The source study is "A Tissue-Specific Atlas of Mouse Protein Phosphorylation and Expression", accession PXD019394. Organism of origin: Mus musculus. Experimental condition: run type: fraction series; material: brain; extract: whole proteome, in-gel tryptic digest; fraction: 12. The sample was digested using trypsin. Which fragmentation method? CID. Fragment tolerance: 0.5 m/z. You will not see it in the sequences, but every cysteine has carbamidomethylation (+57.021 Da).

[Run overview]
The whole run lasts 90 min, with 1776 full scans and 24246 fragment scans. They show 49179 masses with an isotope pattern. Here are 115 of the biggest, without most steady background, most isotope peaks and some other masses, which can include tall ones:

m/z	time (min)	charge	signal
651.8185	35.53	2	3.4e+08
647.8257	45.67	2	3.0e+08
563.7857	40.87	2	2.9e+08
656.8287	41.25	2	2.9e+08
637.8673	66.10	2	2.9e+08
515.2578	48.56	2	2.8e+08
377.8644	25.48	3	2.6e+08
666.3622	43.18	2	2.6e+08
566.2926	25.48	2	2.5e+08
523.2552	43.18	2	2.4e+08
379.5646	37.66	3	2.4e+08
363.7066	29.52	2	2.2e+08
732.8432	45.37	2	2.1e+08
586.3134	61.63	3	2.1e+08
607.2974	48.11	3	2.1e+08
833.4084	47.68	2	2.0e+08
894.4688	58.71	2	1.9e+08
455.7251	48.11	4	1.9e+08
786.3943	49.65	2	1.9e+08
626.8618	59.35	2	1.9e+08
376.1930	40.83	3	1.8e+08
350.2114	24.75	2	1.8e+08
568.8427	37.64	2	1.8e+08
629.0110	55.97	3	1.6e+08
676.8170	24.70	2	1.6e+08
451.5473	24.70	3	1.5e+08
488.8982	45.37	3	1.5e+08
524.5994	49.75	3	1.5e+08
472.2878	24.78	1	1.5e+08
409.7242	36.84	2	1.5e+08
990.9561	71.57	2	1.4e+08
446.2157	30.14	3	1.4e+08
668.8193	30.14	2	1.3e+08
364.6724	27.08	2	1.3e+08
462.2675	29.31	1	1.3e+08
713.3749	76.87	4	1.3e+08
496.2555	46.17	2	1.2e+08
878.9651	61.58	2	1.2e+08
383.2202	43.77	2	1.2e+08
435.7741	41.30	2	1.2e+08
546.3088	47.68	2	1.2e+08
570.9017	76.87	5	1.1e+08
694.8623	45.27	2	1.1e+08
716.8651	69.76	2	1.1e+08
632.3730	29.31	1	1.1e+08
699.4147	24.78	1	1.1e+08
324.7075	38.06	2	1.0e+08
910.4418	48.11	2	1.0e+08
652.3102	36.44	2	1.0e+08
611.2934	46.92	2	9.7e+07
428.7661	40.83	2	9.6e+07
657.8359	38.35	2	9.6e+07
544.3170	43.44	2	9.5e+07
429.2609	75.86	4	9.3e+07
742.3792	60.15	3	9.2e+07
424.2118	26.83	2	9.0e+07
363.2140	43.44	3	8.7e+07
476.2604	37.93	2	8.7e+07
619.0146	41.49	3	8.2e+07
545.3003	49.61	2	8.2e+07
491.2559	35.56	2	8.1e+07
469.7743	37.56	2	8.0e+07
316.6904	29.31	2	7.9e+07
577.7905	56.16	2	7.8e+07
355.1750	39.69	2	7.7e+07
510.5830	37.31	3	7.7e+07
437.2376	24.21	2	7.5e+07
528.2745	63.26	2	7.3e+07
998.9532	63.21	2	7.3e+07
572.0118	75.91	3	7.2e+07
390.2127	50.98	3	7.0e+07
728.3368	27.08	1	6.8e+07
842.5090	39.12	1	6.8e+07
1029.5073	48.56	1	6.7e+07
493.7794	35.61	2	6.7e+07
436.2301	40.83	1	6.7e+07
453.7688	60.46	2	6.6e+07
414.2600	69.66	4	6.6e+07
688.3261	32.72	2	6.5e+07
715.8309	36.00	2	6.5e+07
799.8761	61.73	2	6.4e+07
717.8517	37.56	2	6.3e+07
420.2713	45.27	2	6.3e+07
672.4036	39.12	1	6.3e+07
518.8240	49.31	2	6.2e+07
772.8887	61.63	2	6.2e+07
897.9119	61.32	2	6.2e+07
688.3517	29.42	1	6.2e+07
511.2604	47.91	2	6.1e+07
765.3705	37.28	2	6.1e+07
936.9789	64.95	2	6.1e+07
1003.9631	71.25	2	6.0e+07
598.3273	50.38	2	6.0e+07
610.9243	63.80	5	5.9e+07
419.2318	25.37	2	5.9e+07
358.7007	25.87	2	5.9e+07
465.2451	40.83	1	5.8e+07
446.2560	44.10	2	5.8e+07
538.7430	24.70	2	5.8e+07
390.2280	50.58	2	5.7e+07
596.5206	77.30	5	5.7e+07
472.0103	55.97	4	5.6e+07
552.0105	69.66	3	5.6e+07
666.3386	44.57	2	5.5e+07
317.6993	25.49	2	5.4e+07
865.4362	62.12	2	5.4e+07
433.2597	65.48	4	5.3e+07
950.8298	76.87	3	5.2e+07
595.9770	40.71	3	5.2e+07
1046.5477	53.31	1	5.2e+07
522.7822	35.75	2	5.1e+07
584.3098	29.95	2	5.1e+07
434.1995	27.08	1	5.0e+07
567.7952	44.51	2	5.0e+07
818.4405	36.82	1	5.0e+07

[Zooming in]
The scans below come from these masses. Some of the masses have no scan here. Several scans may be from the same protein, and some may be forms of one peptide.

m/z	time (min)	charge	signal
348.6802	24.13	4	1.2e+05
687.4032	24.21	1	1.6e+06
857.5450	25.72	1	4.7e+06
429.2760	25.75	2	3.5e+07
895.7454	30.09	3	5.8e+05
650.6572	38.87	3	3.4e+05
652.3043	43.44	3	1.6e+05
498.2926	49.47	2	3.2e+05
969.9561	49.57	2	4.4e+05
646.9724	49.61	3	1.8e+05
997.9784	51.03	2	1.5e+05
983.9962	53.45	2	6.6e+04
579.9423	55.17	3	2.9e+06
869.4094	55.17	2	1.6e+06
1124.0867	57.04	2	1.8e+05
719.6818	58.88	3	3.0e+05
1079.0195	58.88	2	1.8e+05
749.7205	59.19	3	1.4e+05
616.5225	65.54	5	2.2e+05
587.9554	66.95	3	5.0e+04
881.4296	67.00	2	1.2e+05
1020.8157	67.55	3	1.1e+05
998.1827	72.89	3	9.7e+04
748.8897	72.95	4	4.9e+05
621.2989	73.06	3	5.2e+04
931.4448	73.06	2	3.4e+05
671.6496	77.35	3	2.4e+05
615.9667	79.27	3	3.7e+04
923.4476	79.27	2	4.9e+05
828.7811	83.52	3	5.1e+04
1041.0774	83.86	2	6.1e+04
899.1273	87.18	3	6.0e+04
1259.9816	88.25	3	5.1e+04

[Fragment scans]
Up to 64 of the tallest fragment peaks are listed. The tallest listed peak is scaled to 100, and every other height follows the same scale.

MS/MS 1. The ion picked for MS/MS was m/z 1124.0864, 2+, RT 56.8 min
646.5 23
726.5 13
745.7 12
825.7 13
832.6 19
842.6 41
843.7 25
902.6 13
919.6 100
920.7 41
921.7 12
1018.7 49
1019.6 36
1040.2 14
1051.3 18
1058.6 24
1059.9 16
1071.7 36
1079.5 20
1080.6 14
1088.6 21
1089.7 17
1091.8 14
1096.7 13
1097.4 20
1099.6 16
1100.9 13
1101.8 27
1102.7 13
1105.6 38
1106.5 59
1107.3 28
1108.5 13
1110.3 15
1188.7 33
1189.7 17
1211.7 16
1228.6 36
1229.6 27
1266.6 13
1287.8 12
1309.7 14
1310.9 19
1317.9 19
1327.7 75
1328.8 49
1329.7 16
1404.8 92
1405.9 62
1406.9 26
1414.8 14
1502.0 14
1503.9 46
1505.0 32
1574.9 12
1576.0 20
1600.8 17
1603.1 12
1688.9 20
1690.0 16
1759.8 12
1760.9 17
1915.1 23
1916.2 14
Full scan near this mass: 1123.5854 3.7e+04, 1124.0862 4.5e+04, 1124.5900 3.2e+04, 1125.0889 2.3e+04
Peak labels: y6 at 646.5; y8 +SV at 832.6; y9 +S at 919.6; y10 +V at 1018.7; y12 +AV at 1188.7; y13 +E at 1317.9; y14 +S at 1404.8; y15 +V at 1503.9; y16 +A at 1574.9; y17 +N at 1688.9; b8 at 842.6; b10 +SE at 1058.6; b12 +AV at 1228.6; b13 +V at 1327.7; b14 +S at 1414.8; b15 +S at 1502.0; b16 +V at 1600.8; b19 +NTV at 1915.1; y9-NH3 at 902.6; b7-NH3 at 726.5; b12-NH3 at 1211.7; b13-H2O at 1309.7; b8 13C at 843.7; y9 13C at 920.7; y10 13C at 1019.6; y12 13C at 1189.7; b12 13C at 1229.6; b13 13C at 1328.8; y14 13C at 1405.9; y15 13C at 1505.0; y17 13C at 1690.0; b19 13C at 1916.2
What it could be:
  TKEQANAVSEAVVSSVNTVANK at M+1 (prob. 99%)
Source protein: Gamma-synuclein (Sncg, Q9Z0F7)

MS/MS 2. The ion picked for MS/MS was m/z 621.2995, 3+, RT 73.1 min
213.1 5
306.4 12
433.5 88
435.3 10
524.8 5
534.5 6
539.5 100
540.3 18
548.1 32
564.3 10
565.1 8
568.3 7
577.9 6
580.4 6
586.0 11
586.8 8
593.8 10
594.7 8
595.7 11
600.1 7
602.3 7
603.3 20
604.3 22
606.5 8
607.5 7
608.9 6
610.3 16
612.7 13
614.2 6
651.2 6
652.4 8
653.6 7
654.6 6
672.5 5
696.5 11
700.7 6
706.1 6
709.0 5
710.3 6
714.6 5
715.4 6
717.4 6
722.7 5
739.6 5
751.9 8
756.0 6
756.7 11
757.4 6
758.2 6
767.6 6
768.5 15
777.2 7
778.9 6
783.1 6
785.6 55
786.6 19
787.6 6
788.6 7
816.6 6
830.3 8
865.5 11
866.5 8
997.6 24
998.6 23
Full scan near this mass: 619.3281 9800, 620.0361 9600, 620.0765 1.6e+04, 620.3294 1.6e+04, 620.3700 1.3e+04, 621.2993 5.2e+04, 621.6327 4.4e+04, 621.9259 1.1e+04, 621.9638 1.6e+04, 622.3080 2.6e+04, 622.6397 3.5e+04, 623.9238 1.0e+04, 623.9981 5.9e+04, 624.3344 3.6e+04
Peak labels: y2 +MR at 306.4; y3 +E at 435.3; y4 +E at 564.3; y6 +FG at 768.5; y7 +P at 865.5; y9(2+) +PD at 539.5; y10(2+) +L at 595.7; b7 at 672.5; b8 +L at 785.6; b10 +PD at 997.6; b11(2+) +P at 548.1; b14(2+) +FGE at 714.6; y5-H2O at 603.3; y5-NH3 at 604.3; b8 13C at 786.6; y7 13C at 866.5
What it could be:
  LPGM(ox)IGSLPDPFGEEMR (prob. 90%)
Source protein: Acid ceramidase (Asah1, Q9WV54)

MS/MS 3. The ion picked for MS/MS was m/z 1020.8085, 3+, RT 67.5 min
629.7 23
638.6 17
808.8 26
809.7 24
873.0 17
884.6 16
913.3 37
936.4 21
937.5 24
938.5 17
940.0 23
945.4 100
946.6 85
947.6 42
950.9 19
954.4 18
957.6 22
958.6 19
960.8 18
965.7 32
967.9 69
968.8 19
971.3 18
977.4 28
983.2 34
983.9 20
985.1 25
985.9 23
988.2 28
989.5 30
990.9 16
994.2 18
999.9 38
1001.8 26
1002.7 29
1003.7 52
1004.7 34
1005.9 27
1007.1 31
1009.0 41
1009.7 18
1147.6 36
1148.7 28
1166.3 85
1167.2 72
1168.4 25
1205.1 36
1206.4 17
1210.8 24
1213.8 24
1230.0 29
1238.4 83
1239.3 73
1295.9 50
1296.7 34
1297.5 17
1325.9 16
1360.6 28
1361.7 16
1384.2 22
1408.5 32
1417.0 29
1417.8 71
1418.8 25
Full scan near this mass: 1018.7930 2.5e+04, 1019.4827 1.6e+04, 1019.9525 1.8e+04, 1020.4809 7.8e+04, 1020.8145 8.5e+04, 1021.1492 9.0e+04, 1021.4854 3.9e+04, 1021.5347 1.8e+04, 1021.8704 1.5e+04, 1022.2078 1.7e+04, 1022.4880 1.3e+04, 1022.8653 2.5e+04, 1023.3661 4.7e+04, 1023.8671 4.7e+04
Peak labels: y7 at 913.3; y9 +PH at 1147.6; y10(2+) +Q at 638.6; y13(2+) +PED at 808.8; y14(2+) +K at 873.0; y19(2+) at 1166.3; y21(2+) +GS at 1238.4; y22(2+) +D at 1295.9; y23(2+) +E at 1360.6; y24(2+) +N at 1417.8; y25(3+) +L at 983.2; b17(2+) at 957.6; b16-H2O(2+) or b23(3+) at 884.6; y9 13C at 1148.7
What it could be:
  ILNEDGSPN(deam)LDFKPEDQPHFDIKDEF (prob. 40%)
  ILNEDGSPNLDFKPEDQPHFDIKDEF at M+1 (prob. 20%)
  ILNEDGSPNLDFKPEDQ(deam)PHFDIKDEF (prob. 15%)
  ILN(deam)EDGSPNLDFKPEDQPHFDIKDEF (prob. 10%)
Source protein: Neudesin (Nenf, Q9CQ45)

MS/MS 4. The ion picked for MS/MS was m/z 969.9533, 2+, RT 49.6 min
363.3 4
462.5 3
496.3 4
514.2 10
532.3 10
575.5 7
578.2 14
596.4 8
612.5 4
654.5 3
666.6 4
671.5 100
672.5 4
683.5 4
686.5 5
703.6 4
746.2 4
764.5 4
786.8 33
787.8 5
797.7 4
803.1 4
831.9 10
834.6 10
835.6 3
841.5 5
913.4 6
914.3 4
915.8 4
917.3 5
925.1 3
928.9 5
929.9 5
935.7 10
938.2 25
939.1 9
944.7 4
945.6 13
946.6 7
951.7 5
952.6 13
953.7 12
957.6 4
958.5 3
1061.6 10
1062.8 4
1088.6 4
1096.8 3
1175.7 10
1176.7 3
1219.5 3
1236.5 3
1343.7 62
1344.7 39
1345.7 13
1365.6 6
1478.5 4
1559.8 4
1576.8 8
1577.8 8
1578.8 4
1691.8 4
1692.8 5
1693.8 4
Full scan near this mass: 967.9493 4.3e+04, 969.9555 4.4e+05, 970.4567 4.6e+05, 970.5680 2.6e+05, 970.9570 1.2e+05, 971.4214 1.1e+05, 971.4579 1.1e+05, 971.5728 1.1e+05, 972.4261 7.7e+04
Peak labels: y3 +DTK at 363.3; y5 +LV at 575.5; y6 +Q at 703.6; y7 +M at 834.6; y9 +VQ at 1061.6; y10 +N at 1175.7; y12 +PA at 1343.7; y15(2+) +GGM(ox) at 803.1; y16(2+) +G at 831.9; b7 at 596.4; b13 at 1236.5; b16 +QLV at 1576.8; b17 +D at 1691.8; y6-NH3 at 686.5; y8-NH3 at 945.6; b7-H2O at 578.2; b12-NH3 at 1088.6; b13-NH3 at 1219.5; b16-NH3 at 1559.8; y7 13C at 835.6; y8-NH3 13C at 946.6; y9 13C at 1062.8; y10 13C at 1176.7; y12 13C at 1344.7; b16 13C at 1577.8; b17 13C at 1692.8
What it could be:
  GGYGGGM(ox)PANVQMQLVDTK (prob. 99%)
Source protein: CDC42 small effector protein 2 (Cdc42se2, Q8BGH7)

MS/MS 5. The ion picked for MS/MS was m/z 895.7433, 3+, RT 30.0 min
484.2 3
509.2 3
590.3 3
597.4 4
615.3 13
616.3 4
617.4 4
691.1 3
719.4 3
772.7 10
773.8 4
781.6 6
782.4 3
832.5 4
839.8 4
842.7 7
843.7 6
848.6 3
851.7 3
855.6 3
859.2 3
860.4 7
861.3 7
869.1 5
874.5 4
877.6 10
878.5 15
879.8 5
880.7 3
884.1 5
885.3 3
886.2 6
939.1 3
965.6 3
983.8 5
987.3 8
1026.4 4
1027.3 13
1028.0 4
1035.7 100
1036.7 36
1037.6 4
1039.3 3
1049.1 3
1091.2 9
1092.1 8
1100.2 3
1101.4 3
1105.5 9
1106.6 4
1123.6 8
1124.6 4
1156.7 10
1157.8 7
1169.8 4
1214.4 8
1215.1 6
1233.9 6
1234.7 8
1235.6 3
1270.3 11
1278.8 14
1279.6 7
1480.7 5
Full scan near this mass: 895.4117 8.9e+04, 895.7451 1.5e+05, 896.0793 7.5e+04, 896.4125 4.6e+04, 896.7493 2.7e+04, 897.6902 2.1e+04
Peak labels: y5 at 590.3; y6 +E at 719.4; y7 +E at 848.6; y16(2+) at 939.1; y17(2+) +P at 987.3; y18(2+) +P at 1035.7; y22(2+) at 1278.8; b5 at 615.3; b10 at 1123.6; b15(2+) at 855.6; y18-H2O(2+) at 1027.3; b5-H2O at 597.4; b22(2+) or y22-H2O(2+) at 1270.3; b5 13C at 616.3; b10 13C at 1124.6
What it could be:
  KEDLEPPAQDQ(deam)EAKEQEENEEAK (prob. 50%)
  KEDLEPPAQ(deam)DQEAKEQEENEEAK (prob. 30%)
  KEDLEPPAQDQEAKEQEENEEAK at M+1 (prob. 5%)
Source protein: Gamma-synuclein (Sncg, Q9Z0F7)

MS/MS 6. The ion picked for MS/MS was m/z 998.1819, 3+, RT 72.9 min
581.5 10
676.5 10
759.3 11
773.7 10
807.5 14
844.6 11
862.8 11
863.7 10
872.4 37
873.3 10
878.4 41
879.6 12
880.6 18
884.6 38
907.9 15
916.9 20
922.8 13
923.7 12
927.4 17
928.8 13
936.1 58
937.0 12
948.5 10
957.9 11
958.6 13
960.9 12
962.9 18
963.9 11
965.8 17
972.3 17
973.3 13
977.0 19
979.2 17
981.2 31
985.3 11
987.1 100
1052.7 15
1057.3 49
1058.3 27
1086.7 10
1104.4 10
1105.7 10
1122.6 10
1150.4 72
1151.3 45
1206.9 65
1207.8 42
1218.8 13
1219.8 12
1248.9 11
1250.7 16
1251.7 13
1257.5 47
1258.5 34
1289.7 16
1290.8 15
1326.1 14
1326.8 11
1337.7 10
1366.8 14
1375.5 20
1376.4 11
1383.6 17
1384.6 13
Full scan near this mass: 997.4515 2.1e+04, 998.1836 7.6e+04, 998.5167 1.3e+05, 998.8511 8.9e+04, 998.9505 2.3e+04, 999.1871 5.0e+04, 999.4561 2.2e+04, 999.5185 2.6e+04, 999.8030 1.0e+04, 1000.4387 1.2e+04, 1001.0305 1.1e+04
Peak labels: y7 at 844.6; y10 +TCI at 1218.8; y11 +A at 1289.7; y13(2+) +NI at 759.3; y15(2+) +PE at 872.4; y16(2+) +Q at 936.1; y18(2+) +LE at 1057.3; y19(2+) +W at 1150.4; y20(2+) +L at 1206.9; y21(2+) +T at 1257.5; y23(2+) +DH at 1383.6; b7 at 880.6; b9 +LE at 1122.6; b10 +Q at 1250.7; b23(2+) at 1375.5; y10 13C at 1219.8; b10 13C at 1251.7; y11 13C at 1290.8
What it could be:
  NIDHTLWLEQPENIATCIALRPYPK (prob. 99%)
Source protein: Putative peptidyl-tRNA hydrolase PTRHD1 (Ptrhd1, D3Z4S3)

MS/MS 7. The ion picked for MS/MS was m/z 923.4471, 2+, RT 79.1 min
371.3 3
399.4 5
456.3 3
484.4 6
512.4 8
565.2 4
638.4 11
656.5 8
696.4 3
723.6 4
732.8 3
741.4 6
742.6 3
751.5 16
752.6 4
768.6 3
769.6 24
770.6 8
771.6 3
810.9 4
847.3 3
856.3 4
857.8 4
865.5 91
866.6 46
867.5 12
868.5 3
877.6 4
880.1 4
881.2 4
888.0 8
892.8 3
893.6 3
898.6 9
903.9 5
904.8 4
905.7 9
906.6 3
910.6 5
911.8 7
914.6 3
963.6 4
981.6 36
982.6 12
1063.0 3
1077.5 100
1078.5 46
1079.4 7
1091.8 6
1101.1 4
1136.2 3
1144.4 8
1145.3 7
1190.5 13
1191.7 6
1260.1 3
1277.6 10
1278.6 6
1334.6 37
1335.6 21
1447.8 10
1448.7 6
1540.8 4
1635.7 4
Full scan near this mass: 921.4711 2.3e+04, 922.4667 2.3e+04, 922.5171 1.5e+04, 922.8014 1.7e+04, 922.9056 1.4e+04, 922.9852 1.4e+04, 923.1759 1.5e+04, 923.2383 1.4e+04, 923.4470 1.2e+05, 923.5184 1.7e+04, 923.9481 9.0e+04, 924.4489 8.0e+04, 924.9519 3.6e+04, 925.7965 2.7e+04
Relative to scan 2, the neutral mass is about 16.00 Da lighter. Shared peaks include that scan's y7. Shifted by that mass: scan 2's b7 to 656.5, b8 to 769.6, b10 to 981.6.
Peak labels: y7 at 865.5; y9 +PD at 1077.5; y10 +L at 1190.5; y11 +S at 1277.6; y12 +G at 1334.6; y13 +I at 1447.8; b4 at 399.4; b5 +I at 512.4; b7 +GS at 656.5; b8 +L at 769.6; b10 +PD at 981.6; b15 at 1540.8; b7-H2O at 638.4; b8-H2O at 751.5; b10-H2O at 963.6; a4 at 371.3; a5 at 484.4; p-H2O(2+) at 914.6; b8-H2O 13C at 752.6; b8 13C at 770.6; b10 13C at 982.6; y9 13C at 1078.5; y10 13C at 1191.7; y11 13C at 1278.6; y12 13C at 1335.6; y13 13C at 1448.7
What it could be:
  LPGMIGSLPDPFGEEMR (prob. 99%)
Source protein: Acid ceramidase (Asah1, Q9WV54)

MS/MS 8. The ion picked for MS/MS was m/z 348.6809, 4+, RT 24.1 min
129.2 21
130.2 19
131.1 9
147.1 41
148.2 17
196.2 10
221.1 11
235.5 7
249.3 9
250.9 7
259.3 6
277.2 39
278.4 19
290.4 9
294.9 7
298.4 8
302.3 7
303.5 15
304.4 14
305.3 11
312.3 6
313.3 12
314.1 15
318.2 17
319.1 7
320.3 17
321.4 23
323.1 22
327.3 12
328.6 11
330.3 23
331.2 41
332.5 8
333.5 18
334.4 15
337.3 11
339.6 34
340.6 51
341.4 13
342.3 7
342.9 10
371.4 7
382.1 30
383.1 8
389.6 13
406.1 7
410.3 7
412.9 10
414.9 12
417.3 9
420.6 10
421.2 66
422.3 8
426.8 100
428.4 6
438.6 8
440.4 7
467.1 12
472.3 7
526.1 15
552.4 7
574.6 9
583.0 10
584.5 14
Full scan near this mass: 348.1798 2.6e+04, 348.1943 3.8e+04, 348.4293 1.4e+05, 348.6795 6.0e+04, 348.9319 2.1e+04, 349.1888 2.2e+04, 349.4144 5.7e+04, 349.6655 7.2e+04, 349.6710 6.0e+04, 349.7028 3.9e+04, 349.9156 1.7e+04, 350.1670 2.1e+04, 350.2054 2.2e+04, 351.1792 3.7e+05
Peak labels: none
What it could be: unidentified

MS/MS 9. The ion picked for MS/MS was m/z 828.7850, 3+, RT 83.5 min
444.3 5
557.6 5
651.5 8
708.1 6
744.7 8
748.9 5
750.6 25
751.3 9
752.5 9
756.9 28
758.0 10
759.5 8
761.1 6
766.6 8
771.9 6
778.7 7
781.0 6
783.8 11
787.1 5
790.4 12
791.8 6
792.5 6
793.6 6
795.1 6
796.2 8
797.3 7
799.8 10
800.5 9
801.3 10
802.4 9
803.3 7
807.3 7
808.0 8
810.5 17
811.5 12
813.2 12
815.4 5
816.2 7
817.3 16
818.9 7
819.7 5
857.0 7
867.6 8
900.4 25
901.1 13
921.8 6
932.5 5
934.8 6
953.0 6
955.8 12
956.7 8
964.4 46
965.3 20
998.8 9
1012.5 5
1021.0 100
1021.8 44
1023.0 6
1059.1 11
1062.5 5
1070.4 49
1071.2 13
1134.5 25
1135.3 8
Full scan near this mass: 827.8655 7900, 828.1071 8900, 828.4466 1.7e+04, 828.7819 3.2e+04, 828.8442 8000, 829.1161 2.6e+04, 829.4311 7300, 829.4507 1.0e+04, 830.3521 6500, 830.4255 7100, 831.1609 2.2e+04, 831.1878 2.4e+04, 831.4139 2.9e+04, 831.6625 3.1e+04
Peak labels: y4 at 444.3; y10 at 998.8; y16(2+) at 817.3; b19(2+) at 1021.0; b20(2+) +V at 1070.4; y17(2+) or b17(2+) at 900.4
What it could be:
  TIQVENS(ph)HLILTGAGALNKVLGR (prob. 40%)
  TIQVENSHLILT(ph)GAGALNKVLGR (prob. 20%)
Positional isomers that this scan does not fully resolve.
Source protein: Acetyl-CoA carboxylase 1 (Acaca, Q5SWU9), if the peptide is right

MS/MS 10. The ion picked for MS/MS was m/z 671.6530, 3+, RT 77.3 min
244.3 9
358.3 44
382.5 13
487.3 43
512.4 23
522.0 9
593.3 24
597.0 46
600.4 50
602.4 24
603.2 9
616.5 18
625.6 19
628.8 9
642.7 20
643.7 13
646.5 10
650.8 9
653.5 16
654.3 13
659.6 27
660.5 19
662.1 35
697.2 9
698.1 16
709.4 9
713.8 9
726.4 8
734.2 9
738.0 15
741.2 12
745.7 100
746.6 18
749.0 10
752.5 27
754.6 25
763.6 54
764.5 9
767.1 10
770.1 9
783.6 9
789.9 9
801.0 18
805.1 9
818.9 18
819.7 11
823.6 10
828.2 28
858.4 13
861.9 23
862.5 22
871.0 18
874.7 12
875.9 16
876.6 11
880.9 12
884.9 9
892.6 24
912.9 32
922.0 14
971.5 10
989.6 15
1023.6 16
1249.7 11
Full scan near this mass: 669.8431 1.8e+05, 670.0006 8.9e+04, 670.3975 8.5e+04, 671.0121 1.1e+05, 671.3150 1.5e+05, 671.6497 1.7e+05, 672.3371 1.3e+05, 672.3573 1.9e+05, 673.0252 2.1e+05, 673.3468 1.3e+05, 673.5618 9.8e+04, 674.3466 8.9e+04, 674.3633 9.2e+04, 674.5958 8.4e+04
Peak labels: y3 +NPK at 358.3; y4 +E at 487.3; y5 +L at 600.4; y7 +EY at 892.6; y14(2+) at 871.0; b11 at 1249.7; b11(2+) at 625.6; b14(2+) +YLE at 828.2; b15(2+) +N at 884.9; b12-H2O(2+) at 698.1; b13-H2O(2+) at 754.6; b14-H2O(2+) at 818.9; y6 or b13(2+) at 763.6
What it could be:
  GITWGEDTLM(ox)EYLENPK at M+1 (prob. 90%)
Source protein: Cytochrome c, somatic (Cycs, P62897)

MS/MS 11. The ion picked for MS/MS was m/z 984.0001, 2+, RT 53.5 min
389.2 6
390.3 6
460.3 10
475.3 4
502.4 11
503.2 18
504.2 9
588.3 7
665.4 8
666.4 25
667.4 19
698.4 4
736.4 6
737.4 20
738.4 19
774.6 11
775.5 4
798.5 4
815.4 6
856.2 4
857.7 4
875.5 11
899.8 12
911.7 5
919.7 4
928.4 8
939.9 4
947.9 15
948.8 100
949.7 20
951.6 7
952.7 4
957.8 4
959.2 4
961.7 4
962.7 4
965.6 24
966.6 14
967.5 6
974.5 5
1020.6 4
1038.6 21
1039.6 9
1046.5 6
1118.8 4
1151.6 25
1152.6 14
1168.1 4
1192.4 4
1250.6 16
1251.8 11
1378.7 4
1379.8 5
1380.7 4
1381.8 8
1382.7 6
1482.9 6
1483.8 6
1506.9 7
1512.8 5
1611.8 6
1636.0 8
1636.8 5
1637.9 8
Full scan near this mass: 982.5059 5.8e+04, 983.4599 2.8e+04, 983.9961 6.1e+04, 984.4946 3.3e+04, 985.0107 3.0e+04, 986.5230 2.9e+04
Peak labels: y4 at 460.3; y5 +K at 588.3; y7 +GE at 774.6; y8 +T at 875.5; y9 +Y at 1038.6; y10 +L at 1151.6; y11 +V at 1250.6; y12 +M at 1381.8; y13 +T at 1482.9; y14 +E at 1611.8; y15(2+) +V at 856.2; y16(2+) +S at 899.8; y17(2+) +P at 947.9; b8 at 815.4; b9 +L at 928.4; b13 at 1378.7; b14 +K at 1506.9; y9-H2O at 1020.6; b7-H2O at 698.4; p-H2O(2+) at 974.5; y7 13C at 775.5; y9 13C at 1039.6; y10 13C at 1152.6; y11 13C at 1251.8; y12 13C at 1382.7; y13 13C at 1483.8
What it could be:
  APSVETMVLYTGEKPSEK at M+1 (prob. 99%)
Source protein: Large ribosomal subunit protein bL32m (Mrpl32, Q9DCI9)

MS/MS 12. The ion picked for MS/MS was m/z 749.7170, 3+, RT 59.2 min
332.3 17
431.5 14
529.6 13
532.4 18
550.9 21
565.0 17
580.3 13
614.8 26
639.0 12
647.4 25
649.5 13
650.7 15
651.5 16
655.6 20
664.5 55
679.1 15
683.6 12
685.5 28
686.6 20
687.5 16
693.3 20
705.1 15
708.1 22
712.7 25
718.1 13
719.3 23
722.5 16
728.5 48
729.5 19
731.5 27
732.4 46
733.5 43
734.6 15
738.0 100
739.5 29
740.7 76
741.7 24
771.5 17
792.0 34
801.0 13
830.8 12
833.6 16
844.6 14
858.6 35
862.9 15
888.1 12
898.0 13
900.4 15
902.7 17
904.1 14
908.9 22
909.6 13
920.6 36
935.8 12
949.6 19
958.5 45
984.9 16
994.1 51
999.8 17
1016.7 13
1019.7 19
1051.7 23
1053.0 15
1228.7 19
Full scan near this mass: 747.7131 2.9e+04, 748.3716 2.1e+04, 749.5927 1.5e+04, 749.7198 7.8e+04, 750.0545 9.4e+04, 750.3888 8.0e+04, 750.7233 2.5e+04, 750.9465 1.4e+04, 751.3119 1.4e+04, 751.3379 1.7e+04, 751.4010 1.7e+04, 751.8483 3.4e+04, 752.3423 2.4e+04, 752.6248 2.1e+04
Peak labels: y3 +ANK at 332.3; y4 +V at 431.5; y5 +T at 532.4; y6 +N(deam) at 647.4; y8 +SV at 833.6; y9 +S at 920.6; y10 +V at 1019.7; b12 at 1228.7; b12(2+) at 614.8; b13(2+) +V at 664.5; b14(2+) +S at 708.1; b16(2+) +SV at 801.0; b17(2+) +N(deam) at 858.6; b18(2+) +T at 908.9; b19(2+) +V at 958.5; b20(2+) +A at 994.1; b16-H2O(2+) at 792.0; b19-H2O(2+) at 949.6
What it could be:
  TKEQANAVSEAVVSSVN(deam)TVANK (prob. 90%)
Source protein: Gamma-synuclein (Sncg, Q9Z0F7)

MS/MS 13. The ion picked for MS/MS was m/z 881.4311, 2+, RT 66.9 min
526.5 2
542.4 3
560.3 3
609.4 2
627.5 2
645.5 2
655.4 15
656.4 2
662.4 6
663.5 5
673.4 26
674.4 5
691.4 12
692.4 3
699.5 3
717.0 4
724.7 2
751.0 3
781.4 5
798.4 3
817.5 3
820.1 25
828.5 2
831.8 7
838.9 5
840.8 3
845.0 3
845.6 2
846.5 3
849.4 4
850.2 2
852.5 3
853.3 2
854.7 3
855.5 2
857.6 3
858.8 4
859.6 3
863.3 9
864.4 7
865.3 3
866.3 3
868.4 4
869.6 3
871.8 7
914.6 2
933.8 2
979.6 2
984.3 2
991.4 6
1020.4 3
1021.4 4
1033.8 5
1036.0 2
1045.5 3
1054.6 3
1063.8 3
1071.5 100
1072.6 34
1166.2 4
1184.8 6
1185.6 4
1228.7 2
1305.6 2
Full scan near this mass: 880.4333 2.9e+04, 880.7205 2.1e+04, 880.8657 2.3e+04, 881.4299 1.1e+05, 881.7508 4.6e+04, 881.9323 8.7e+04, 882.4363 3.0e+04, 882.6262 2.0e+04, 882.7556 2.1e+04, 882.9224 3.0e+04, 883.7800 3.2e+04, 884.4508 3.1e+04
Peak labels: y5 at 699.5; y6 +F at 846.5; y8 +PQ at 1071.5; y9 +I at 1184.8; b6 at 691.4; b11 at 1305.6; b5-H2O at 560.3; b6-H2O at 673.4; b9-H2O at 1045.5; b6-H2O 13C at 674.4; b6 13C at 692.4; y8 13C at 1072.6; y9 13C at 1185.6
What it could be:
  SIEM(ox)TIPQFQNFYK (prob. 99%)
Source protein: COMM domain-containing protein 6 (Commd6, Q3V4B5)

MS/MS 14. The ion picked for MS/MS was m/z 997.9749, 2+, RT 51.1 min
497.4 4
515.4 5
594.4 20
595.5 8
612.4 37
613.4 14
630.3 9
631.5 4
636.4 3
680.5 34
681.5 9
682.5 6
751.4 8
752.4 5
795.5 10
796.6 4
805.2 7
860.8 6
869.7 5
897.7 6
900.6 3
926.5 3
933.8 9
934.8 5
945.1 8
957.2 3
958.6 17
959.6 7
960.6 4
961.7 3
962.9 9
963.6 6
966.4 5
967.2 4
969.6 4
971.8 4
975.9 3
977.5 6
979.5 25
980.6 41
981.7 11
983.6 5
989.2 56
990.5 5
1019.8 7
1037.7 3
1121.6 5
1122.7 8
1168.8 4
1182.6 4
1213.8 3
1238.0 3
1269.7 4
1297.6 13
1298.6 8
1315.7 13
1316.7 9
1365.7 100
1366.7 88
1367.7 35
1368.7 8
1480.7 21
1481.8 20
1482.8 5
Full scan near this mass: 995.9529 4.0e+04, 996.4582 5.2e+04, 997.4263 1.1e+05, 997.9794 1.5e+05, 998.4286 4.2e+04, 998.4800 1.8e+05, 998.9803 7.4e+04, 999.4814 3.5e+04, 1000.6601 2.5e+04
Peak labels: y5 at 680.5; y6 +D at 795.5; y7 +Y at 958.6; y8 +Y at 1121.6; y10 +PF at 1365.7; y11 +D at 1480.7; y13(2+) +EK at 869.7; y14(2+) +K at 933.8; b4 at 515.4; b5 +D at 630.3; b8 +PFY at 1037.7; b10 +YD at 1315.7; b4-H2O at 497.4; b5-H2O at 612.4; b9-H2O at 1182.6; b10-H2O at 1297.6; p-H2O(2+) at 989.2; b5 13C at 631.5; y5 13C at 681.5; y6 13C at 796.6; y7 13C at 959.6; b10 13C at 1316.7; y10 13C at 1366.7; y11 13C at 1481.8
What it could be:
  EKEKDPFYYDYQTLR (prob. 99%)
Source protein: FXYD domain-containing ion transport regulator 6 (Fxyd6, Q9D164)

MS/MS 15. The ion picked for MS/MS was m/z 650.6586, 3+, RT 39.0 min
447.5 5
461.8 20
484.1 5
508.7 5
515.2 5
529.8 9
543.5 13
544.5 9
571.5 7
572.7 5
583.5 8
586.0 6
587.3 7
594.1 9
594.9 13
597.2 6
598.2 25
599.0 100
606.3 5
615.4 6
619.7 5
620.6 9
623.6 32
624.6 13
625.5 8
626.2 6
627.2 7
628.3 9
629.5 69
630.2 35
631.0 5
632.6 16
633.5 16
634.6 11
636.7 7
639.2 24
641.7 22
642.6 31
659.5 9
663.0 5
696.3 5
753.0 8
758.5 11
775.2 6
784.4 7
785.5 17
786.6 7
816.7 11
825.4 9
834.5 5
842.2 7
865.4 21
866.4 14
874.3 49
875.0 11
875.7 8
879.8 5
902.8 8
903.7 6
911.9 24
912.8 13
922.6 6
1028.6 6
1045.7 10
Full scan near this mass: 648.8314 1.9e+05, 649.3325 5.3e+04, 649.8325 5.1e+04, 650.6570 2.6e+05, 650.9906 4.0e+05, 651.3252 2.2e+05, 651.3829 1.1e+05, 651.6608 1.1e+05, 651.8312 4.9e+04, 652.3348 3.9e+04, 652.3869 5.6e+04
Peak labels: y8 at 865.4; y9 +Y at 1028.6; y16(2+) at 911.9; b5 at 587.3; b7 +VV at 785.5; b8 +H at 922.6; b8(2+) at 461.8; b9(2+) +Y at 543.5; b10(2+) +T at 594.1; b14(2+) at 816.7; b15(2+) +N(deam) at 874.3; b7 13C at 786.6; y8 13C at 866.4
What it could be:
  KGQICVVHYTGM(ox)LQN(deam)GK (prob. 80%)
Source protein: Peptidyl-prolyl cis-trans isomerase FKBP1B (Fkbp1b, Q9Z2I2), if the peptide is right

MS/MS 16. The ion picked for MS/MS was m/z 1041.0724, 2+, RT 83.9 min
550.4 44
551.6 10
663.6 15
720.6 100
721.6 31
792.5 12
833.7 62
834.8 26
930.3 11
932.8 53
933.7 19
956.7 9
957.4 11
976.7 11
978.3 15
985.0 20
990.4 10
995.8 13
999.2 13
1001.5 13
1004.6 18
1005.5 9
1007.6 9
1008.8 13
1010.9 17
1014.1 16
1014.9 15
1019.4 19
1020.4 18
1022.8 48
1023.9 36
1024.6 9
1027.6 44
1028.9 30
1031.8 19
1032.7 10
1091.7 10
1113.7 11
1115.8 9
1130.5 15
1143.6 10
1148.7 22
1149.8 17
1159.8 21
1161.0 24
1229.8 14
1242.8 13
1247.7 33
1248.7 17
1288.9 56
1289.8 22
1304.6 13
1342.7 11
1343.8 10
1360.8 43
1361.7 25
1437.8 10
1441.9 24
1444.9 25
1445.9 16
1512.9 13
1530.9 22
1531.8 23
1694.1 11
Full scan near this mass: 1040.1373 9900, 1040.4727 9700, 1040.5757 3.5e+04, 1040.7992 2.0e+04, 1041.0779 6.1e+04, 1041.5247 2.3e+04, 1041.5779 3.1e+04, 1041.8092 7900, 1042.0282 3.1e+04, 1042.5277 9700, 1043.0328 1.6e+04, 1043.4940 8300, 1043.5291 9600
Peak labels: y4 at 550.4; y5 +L at 663.6; y6 +G at 720.6; y7 +L at 833.7; y8 +V at 932.8; y10 +QV at 1159.8; y11 +E at 1288.9; y13 +GV at 1444.9; b8 at 792.5; b11 +EQV at 1148.7; b12 +V at 1247.7; b13 +L at 1360.8; b15 +GL at 1530.9; b16 +Y at 1694.1; b12-H2O at 1229.8; b13-H2O at 1342.7; b15-H2O at 1512.9; y4 13C at 551.6; y6 13C at 721.6; y7 13C at 834.8; y8 13C at 933.7; b11 13C at 1149.8; b12 13C at 1248.7; y11 13C at 1289.8; b13 13C at 1361.7; y13 13C at 1445.9; b15 13C at 1531.8
What it could be:
  VFSSSQGVEQVVLGLYIVR at M+1 (prob. 90%)
Source protein: U6 snRNA-associated Sm-like protein LSm8 (Lsm8, Q6ZWM4)

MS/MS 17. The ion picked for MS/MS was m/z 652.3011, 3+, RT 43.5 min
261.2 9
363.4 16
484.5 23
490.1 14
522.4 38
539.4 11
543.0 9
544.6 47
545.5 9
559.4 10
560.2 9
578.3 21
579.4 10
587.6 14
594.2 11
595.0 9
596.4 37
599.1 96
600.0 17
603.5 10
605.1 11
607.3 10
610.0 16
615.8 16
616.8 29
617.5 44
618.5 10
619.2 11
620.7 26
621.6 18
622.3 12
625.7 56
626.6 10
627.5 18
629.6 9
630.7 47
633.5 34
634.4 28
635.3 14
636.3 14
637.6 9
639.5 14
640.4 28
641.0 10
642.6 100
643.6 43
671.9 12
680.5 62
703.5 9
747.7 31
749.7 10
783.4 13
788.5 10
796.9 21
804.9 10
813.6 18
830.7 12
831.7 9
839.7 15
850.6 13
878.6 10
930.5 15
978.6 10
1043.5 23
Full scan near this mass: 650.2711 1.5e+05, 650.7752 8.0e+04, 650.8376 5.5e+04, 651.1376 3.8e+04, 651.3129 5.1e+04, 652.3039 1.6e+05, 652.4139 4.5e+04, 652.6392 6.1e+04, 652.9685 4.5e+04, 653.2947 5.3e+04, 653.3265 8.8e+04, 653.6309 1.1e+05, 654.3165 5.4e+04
Relative to scan 4, this peptide measures about 15.99 Da heavier. Shared peaks include scan 4's y6. Shifted by that mass, divided by the ion's charge: scan 4's y7 to 850.6, y16(2+) to 839.7.
Peak labels: y6 at 703.5; y7 +M(ox) at 850.6; y8 +Q at 978.6; y9(2+) +V at 539.4; y12(2+) +PAN at 680.5; y16(2+) at 839.7; b15(2+) at 747.7; b16(2+) +V at 796.9; b12-H2O(2+) at 544.6; y10(2+) or b7 at 596.4
What it could be:
  GGYGGGM(ox)PANVQM(ox)QLVDTK (prob. 90%)
Source protein: CDC42 small effector protein 2 (Cdc42se2, Q8BGH7)

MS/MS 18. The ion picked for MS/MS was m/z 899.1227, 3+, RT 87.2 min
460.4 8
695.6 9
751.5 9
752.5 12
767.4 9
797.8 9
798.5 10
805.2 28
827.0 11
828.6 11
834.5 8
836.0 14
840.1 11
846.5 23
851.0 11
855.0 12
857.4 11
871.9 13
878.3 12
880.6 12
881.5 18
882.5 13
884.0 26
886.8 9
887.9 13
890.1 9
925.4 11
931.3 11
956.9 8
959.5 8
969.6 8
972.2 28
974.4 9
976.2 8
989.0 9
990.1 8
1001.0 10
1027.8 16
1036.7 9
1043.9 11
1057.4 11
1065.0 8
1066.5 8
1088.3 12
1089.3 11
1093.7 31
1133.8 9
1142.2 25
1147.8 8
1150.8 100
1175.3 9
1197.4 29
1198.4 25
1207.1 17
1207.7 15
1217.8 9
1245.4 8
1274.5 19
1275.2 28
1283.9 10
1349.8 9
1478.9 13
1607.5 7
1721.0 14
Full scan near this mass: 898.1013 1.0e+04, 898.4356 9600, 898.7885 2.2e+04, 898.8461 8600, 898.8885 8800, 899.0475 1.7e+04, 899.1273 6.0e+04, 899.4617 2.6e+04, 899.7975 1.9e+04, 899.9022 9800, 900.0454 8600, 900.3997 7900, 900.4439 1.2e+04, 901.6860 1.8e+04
Peak labels: y9 at 1093.7; y17(2+) at 1001.0; y18(2+) +Q at 1065.0; y22(2+) at 1283.9; b8 at 880.6; b21-H2O(2+) at 1217.8; b7 or b13(2+) at 752.5
What it could be:
  EVLPKQGQLS(ph)VEDVTTM(ox)VLCKPK (prob. 30%)
Source protein: BBSome interacting protein 1 (Bbip1, J3QMK2), if the peptide is right

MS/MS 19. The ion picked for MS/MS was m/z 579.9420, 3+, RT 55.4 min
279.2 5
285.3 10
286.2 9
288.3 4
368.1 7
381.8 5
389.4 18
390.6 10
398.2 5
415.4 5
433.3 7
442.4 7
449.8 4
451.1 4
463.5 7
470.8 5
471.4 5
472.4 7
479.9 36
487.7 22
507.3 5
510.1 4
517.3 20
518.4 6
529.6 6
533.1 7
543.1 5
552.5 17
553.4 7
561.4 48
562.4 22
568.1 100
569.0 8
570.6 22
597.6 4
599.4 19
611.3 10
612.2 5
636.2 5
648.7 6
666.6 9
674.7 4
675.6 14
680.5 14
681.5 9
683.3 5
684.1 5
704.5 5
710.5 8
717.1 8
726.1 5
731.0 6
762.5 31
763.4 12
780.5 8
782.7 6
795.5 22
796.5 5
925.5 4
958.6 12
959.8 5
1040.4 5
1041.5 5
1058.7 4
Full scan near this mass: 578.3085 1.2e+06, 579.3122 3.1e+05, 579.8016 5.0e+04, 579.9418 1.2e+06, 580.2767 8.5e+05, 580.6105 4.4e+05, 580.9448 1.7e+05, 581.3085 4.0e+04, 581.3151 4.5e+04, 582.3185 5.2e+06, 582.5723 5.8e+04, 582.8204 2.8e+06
Compared with scan 14, this peptide measures about 257.13 Da lighter. Shared peaks include that scan's y5, y6 and y7. Shifted by that mass: that scan's b8 to 780.5 (b6 here), b10 to 1058.7 (b8 here).
Peak labels: y2 +LR at 288.3; y3 +T at 389.4; y4 +Q at 517.3; y5 +Y at 680.5; y6 +D at 795.5; y6(2+) at 398.2; y7 +Y at 958.6; y7(2+) at 479.9; y8(2+) +Y at 561.4; b6 at 780.5; b6(2+) at 390.6; b7(2+) +Y at 472.4; b8 +D at 1058.7; b9(2+) +Y at 611.3; b10(2+) +Q at 675.6; y8-H2O(2+) at 552.5; b5-H2O at 599.4; b6-H2O at 762.5; b7-H2O at 925.5; b8-NH3 at 1041.5; b10-H2O(2+) at 666.6; b11-H2O(2+) at 717.1; a4 at 442.4; y4 13C at 518.4; b6-H2O 13C at 763.4; y6 13C at 796.5
What it could be:
  EKDPFYYDYQTLR (prob. 99%)
Source protein: FXYD domain-containing ion transport regulator 6 (Fxyd6, Q9D164)

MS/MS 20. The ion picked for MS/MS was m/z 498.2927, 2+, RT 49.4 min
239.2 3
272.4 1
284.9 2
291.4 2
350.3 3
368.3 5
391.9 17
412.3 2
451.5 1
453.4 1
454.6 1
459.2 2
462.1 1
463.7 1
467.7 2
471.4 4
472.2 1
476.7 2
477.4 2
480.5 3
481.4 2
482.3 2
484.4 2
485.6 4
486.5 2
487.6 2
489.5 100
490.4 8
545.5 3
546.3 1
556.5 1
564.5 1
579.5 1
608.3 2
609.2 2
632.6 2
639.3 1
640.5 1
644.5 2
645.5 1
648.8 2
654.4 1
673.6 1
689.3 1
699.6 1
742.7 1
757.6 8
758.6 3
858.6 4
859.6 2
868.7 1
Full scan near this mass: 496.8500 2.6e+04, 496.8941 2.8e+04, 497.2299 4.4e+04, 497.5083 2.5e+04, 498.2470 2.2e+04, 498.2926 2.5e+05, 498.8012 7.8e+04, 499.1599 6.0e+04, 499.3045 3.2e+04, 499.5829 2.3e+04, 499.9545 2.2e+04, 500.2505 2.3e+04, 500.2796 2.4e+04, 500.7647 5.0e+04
Peak labels: y4 at 545.5; y5 +V at 644.5; y6 +L at 757.6; y7 +T at 858.6; b2 +HT at 239.2; p-H2O(2+) at 489.5; y5 13C at 645.5; y6 13C at 758.6; y7 13C at 859.6
What it could be:
  HTLVWALR (prob. 90%)
Source protein: Synaptic plasticity regulator PANTS (Q3U595)

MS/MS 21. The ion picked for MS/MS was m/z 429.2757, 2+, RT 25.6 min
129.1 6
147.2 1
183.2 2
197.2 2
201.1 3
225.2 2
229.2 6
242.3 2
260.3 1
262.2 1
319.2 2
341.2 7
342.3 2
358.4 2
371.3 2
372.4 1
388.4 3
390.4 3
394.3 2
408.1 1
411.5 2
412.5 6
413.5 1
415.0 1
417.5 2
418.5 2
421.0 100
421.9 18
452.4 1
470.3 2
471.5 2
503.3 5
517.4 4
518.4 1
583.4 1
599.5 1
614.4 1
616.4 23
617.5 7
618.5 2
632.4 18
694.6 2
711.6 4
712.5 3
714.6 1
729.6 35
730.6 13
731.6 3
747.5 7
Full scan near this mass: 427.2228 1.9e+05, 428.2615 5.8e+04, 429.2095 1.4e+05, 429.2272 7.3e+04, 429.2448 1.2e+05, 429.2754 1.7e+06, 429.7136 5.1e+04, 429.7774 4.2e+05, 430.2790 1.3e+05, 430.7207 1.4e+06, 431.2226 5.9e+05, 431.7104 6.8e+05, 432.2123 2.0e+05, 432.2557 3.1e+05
Peak labels: y3 +QLK at 388.4; y4 +E at 517.4; y5 +V at 616.4; y6 +L at 729.6; b3 +KLV at 341.2; b2-NH3 at 225.2; y4 13C at 518.4; y5 13C at 617.5; y6 13C at 730.6
What it could be:
  KLVEQLK (prob. 90%)
Source protein: Guanine nucleotide-binding protein G(I)/G(S)/G(O) subunit gamma-2 (Gng2, P63213) (or a close relative)

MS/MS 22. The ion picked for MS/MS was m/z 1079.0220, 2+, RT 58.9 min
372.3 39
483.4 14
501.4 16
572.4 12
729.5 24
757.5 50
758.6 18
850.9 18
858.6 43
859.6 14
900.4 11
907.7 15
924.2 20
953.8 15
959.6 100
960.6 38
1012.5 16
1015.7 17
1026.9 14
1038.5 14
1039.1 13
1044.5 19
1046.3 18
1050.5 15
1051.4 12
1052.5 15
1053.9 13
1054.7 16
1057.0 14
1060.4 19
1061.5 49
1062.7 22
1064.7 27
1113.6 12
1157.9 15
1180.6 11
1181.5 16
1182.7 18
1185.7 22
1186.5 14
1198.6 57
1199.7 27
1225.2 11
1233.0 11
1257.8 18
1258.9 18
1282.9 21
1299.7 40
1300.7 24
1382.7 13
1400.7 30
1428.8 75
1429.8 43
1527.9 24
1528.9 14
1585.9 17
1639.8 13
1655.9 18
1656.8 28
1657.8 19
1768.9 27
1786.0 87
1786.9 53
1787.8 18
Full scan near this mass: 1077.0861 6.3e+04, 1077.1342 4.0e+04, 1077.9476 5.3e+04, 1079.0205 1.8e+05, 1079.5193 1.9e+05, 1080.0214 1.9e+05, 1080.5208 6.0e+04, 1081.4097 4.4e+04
Peak labels: y3 +PQK at 372.3; y4 +E at 501.4; y5 +A at 572.4; y7 +NA at 757.5; y8 +T at 858.6; y9 +T at 959.6; y11 +LI at 1185.7; y13 +EN at 1428.8; y14 +V at 1527.9; y15 +Q at 1655.9; y19(2+) at 1050.5; b7 at 729.5; b11 at 1198.6; b13 +TT at 1400.7; b15 +NA at 1585.9; b16 +A at 1656.8; b17 +E at 1786.0; y4-H2O at 483.4; y10-H2O at 1054.7; b11-H2O at 1180.6; b13-H2O at 1382.7; b16-NH3 at 1639.8; b17-NH3 at 1768.9; y12 or b12 at 1299.7; y7 13C at 758.6; y8 13C at 859.6; y9 13C at 960.6; b11 13C at 1199.7; y13 13C at 1429.8; y14 13C at 1528.9; b16 13C at 1657.8; b17 13C at 1786.9
What it could be:
  GDEEAQVENLITTNAAEPQK (prob. 99%)
Source protein: FXYD domain-containing ion transport regulator 6 (Fxyd6, Q9D164)

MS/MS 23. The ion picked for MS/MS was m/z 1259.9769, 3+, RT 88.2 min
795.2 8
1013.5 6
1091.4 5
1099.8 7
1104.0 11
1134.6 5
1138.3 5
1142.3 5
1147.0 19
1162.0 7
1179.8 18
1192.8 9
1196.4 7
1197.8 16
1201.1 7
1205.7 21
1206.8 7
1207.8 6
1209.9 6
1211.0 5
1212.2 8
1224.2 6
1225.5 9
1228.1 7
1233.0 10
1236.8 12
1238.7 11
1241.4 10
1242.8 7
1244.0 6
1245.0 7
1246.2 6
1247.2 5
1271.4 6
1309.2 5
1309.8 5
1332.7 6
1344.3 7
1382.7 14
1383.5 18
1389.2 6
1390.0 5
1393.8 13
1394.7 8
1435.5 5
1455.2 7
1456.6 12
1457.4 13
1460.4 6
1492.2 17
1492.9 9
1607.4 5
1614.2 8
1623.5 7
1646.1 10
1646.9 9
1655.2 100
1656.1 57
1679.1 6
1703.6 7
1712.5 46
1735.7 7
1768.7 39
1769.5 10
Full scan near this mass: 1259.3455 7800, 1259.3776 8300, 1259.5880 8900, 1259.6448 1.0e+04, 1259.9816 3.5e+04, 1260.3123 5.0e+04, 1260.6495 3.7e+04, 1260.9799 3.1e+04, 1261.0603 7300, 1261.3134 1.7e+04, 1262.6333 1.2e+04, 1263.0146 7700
Peak labels: y10 at 1205.7; y12 +ST at 1393.8; y13 +V at 1492.9; y20(2+) at 1147.0; y23(2+) +LLV at 1309.8; y25(2+) +FF at 1456.6; y26(2+) +A at 1492.2; y29(2+) +PTQ at 1655.2; y29(3+) at 1104.0; y30(2+) +N at 1712.5; y31(2+) +L at 1768.7; y31(3+) at 1179.8; b9 at 1013.5; b22(2+) at 1236.8; b29(2+) at 1623.5; y24(2+) or b25-H2O(2+) at 1383.5; y10 13C at 1206.8; y12 13C at 1394.7
What it could be:
  LQLNPTQAFFLLVN(deam)QHSM(ox)VSVSTPIADIYEQEK (prob. 70%)
  LQLNPTQAFFLLVNQ(deam)HSM(ox)VSVSTPIADIYEQEK (prob. 20%)
Positional isomers that this scan does not fully resolve.
Source protein: Microtubule-associated protein 1 light chain 3 alpha (Map1lc3a, Q91VR7)

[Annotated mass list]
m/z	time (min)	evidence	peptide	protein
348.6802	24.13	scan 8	unknown	-
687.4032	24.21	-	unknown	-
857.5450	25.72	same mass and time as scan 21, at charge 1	KLVEQLK	Gng2 (or a close relative)
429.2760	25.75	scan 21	KLVEQLK	Gng2 (or a close relative)
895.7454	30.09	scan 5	KEDLEPPAQDQ(deam)EAKEQEENEEAK (modification uncertain)	Sncg
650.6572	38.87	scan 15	KGQICVVHYTGM(ox)LQN(deam)GK (uncertain)	Fkbp1b, if the peptide is right
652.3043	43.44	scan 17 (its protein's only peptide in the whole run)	GGYGGGM(ox)PANVQM(ox)QLVDTK	Cdc42se2 (rests on one peptide)
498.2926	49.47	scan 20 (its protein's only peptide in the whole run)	HTLVWALR	Synaptic plasticity regulator PANTS (Q3U595) (rests on one peptide)
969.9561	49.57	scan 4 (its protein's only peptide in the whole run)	GGYGGGM(ox)PANVQMQLVDTK	Cdc42se2 (rests on one peptide)
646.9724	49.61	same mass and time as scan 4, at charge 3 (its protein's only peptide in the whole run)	GGYGGGM(ox)PANVQMQLVDTK	Cdc42se2 (rests on one peptide)
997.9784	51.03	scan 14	EKEKDPFYYDYQTLR	Fxyd6
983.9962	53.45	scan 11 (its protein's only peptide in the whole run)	APSVETMVLYTGEKPSEK at M+1	Mrpl32 (rests on one peptide)
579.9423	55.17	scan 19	EKDPFYYDYQTLR	Fxyd6
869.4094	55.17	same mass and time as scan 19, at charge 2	EKDPFYYDYQTLR	Fxyd6
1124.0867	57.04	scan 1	TKEQANAVSEAVVSSVNTVANK at M+1	Sncg
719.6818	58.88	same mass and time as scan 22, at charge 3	GDEEAQVENLITTNAAEPQK	Fxyd6
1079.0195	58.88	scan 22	GDEEAQVENLITTNAAEPQK	Fxyd6
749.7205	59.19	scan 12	TKEQANAVSEAVVSSVN(deam)TVANK	Sncg
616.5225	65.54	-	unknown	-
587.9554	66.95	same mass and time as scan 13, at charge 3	SIEM(ox)TIPQFQNFYK	Commd6
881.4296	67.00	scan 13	SIEM(ox)TIPQFQNFYK	Commd6
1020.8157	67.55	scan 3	ILNEDGSPN(deam)LDFKPEDQPHFDIKDEF (modification uncertain)	Nenf
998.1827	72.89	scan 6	NIDHTLWLEQPENIATCIALRPYPK	Ptrhd1
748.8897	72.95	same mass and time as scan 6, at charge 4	NIDHTLWLEQPENIATCIALRPYPK	Ptrhd1
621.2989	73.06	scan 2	LPGM(ox)IGSLPDPFGEEMR	Asah1
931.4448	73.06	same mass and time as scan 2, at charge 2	LPGM(ox)IGSLPDPFGEEMR	Asah1
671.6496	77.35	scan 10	GITWGEDTLM(ox)EYLENPK at M+1	Cycs
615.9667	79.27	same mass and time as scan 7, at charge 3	LPGMIGSLPDPFGEEMR	Asah1
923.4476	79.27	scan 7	LPGMIGSLPDPFGEEMR	Asah1
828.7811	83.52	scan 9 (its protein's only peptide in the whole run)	TIQVENS(ph)HLILTGAGALNKVLGR (only a guess)	Acaca, if the peptide is right (rests on one peptide)
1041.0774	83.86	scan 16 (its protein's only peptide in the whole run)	VFSSSQGVEQVVLGLYIVR at M+1	Lsm8 (rests on one peptide)
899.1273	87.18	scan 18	EVLPKQGQLS(ph)VEDVTTM(ox)VLCKPK (only a guess)	Bbip1, if the peptide is right
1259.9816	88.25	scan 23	LQLNPTQAFFLLVN(deam)QHSM(ox)VSVSTPIADIYEQEK (site uncertain)	Map1lc3a

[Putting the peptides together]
- Scans 1, 5 and 12: 2 peptides of Gamma-synuclein (Sncg, Q9Z0F7). These scans cover residues 59-80 and 97-119 of its 123 residues.
- Scans 14, 19 and 22: 3 peptides of FXYD domain-containing ion transport regulator 6 (Fxyd6, Q9D164). These scans cover residues 23-37 and 72-91 of its 94 residues.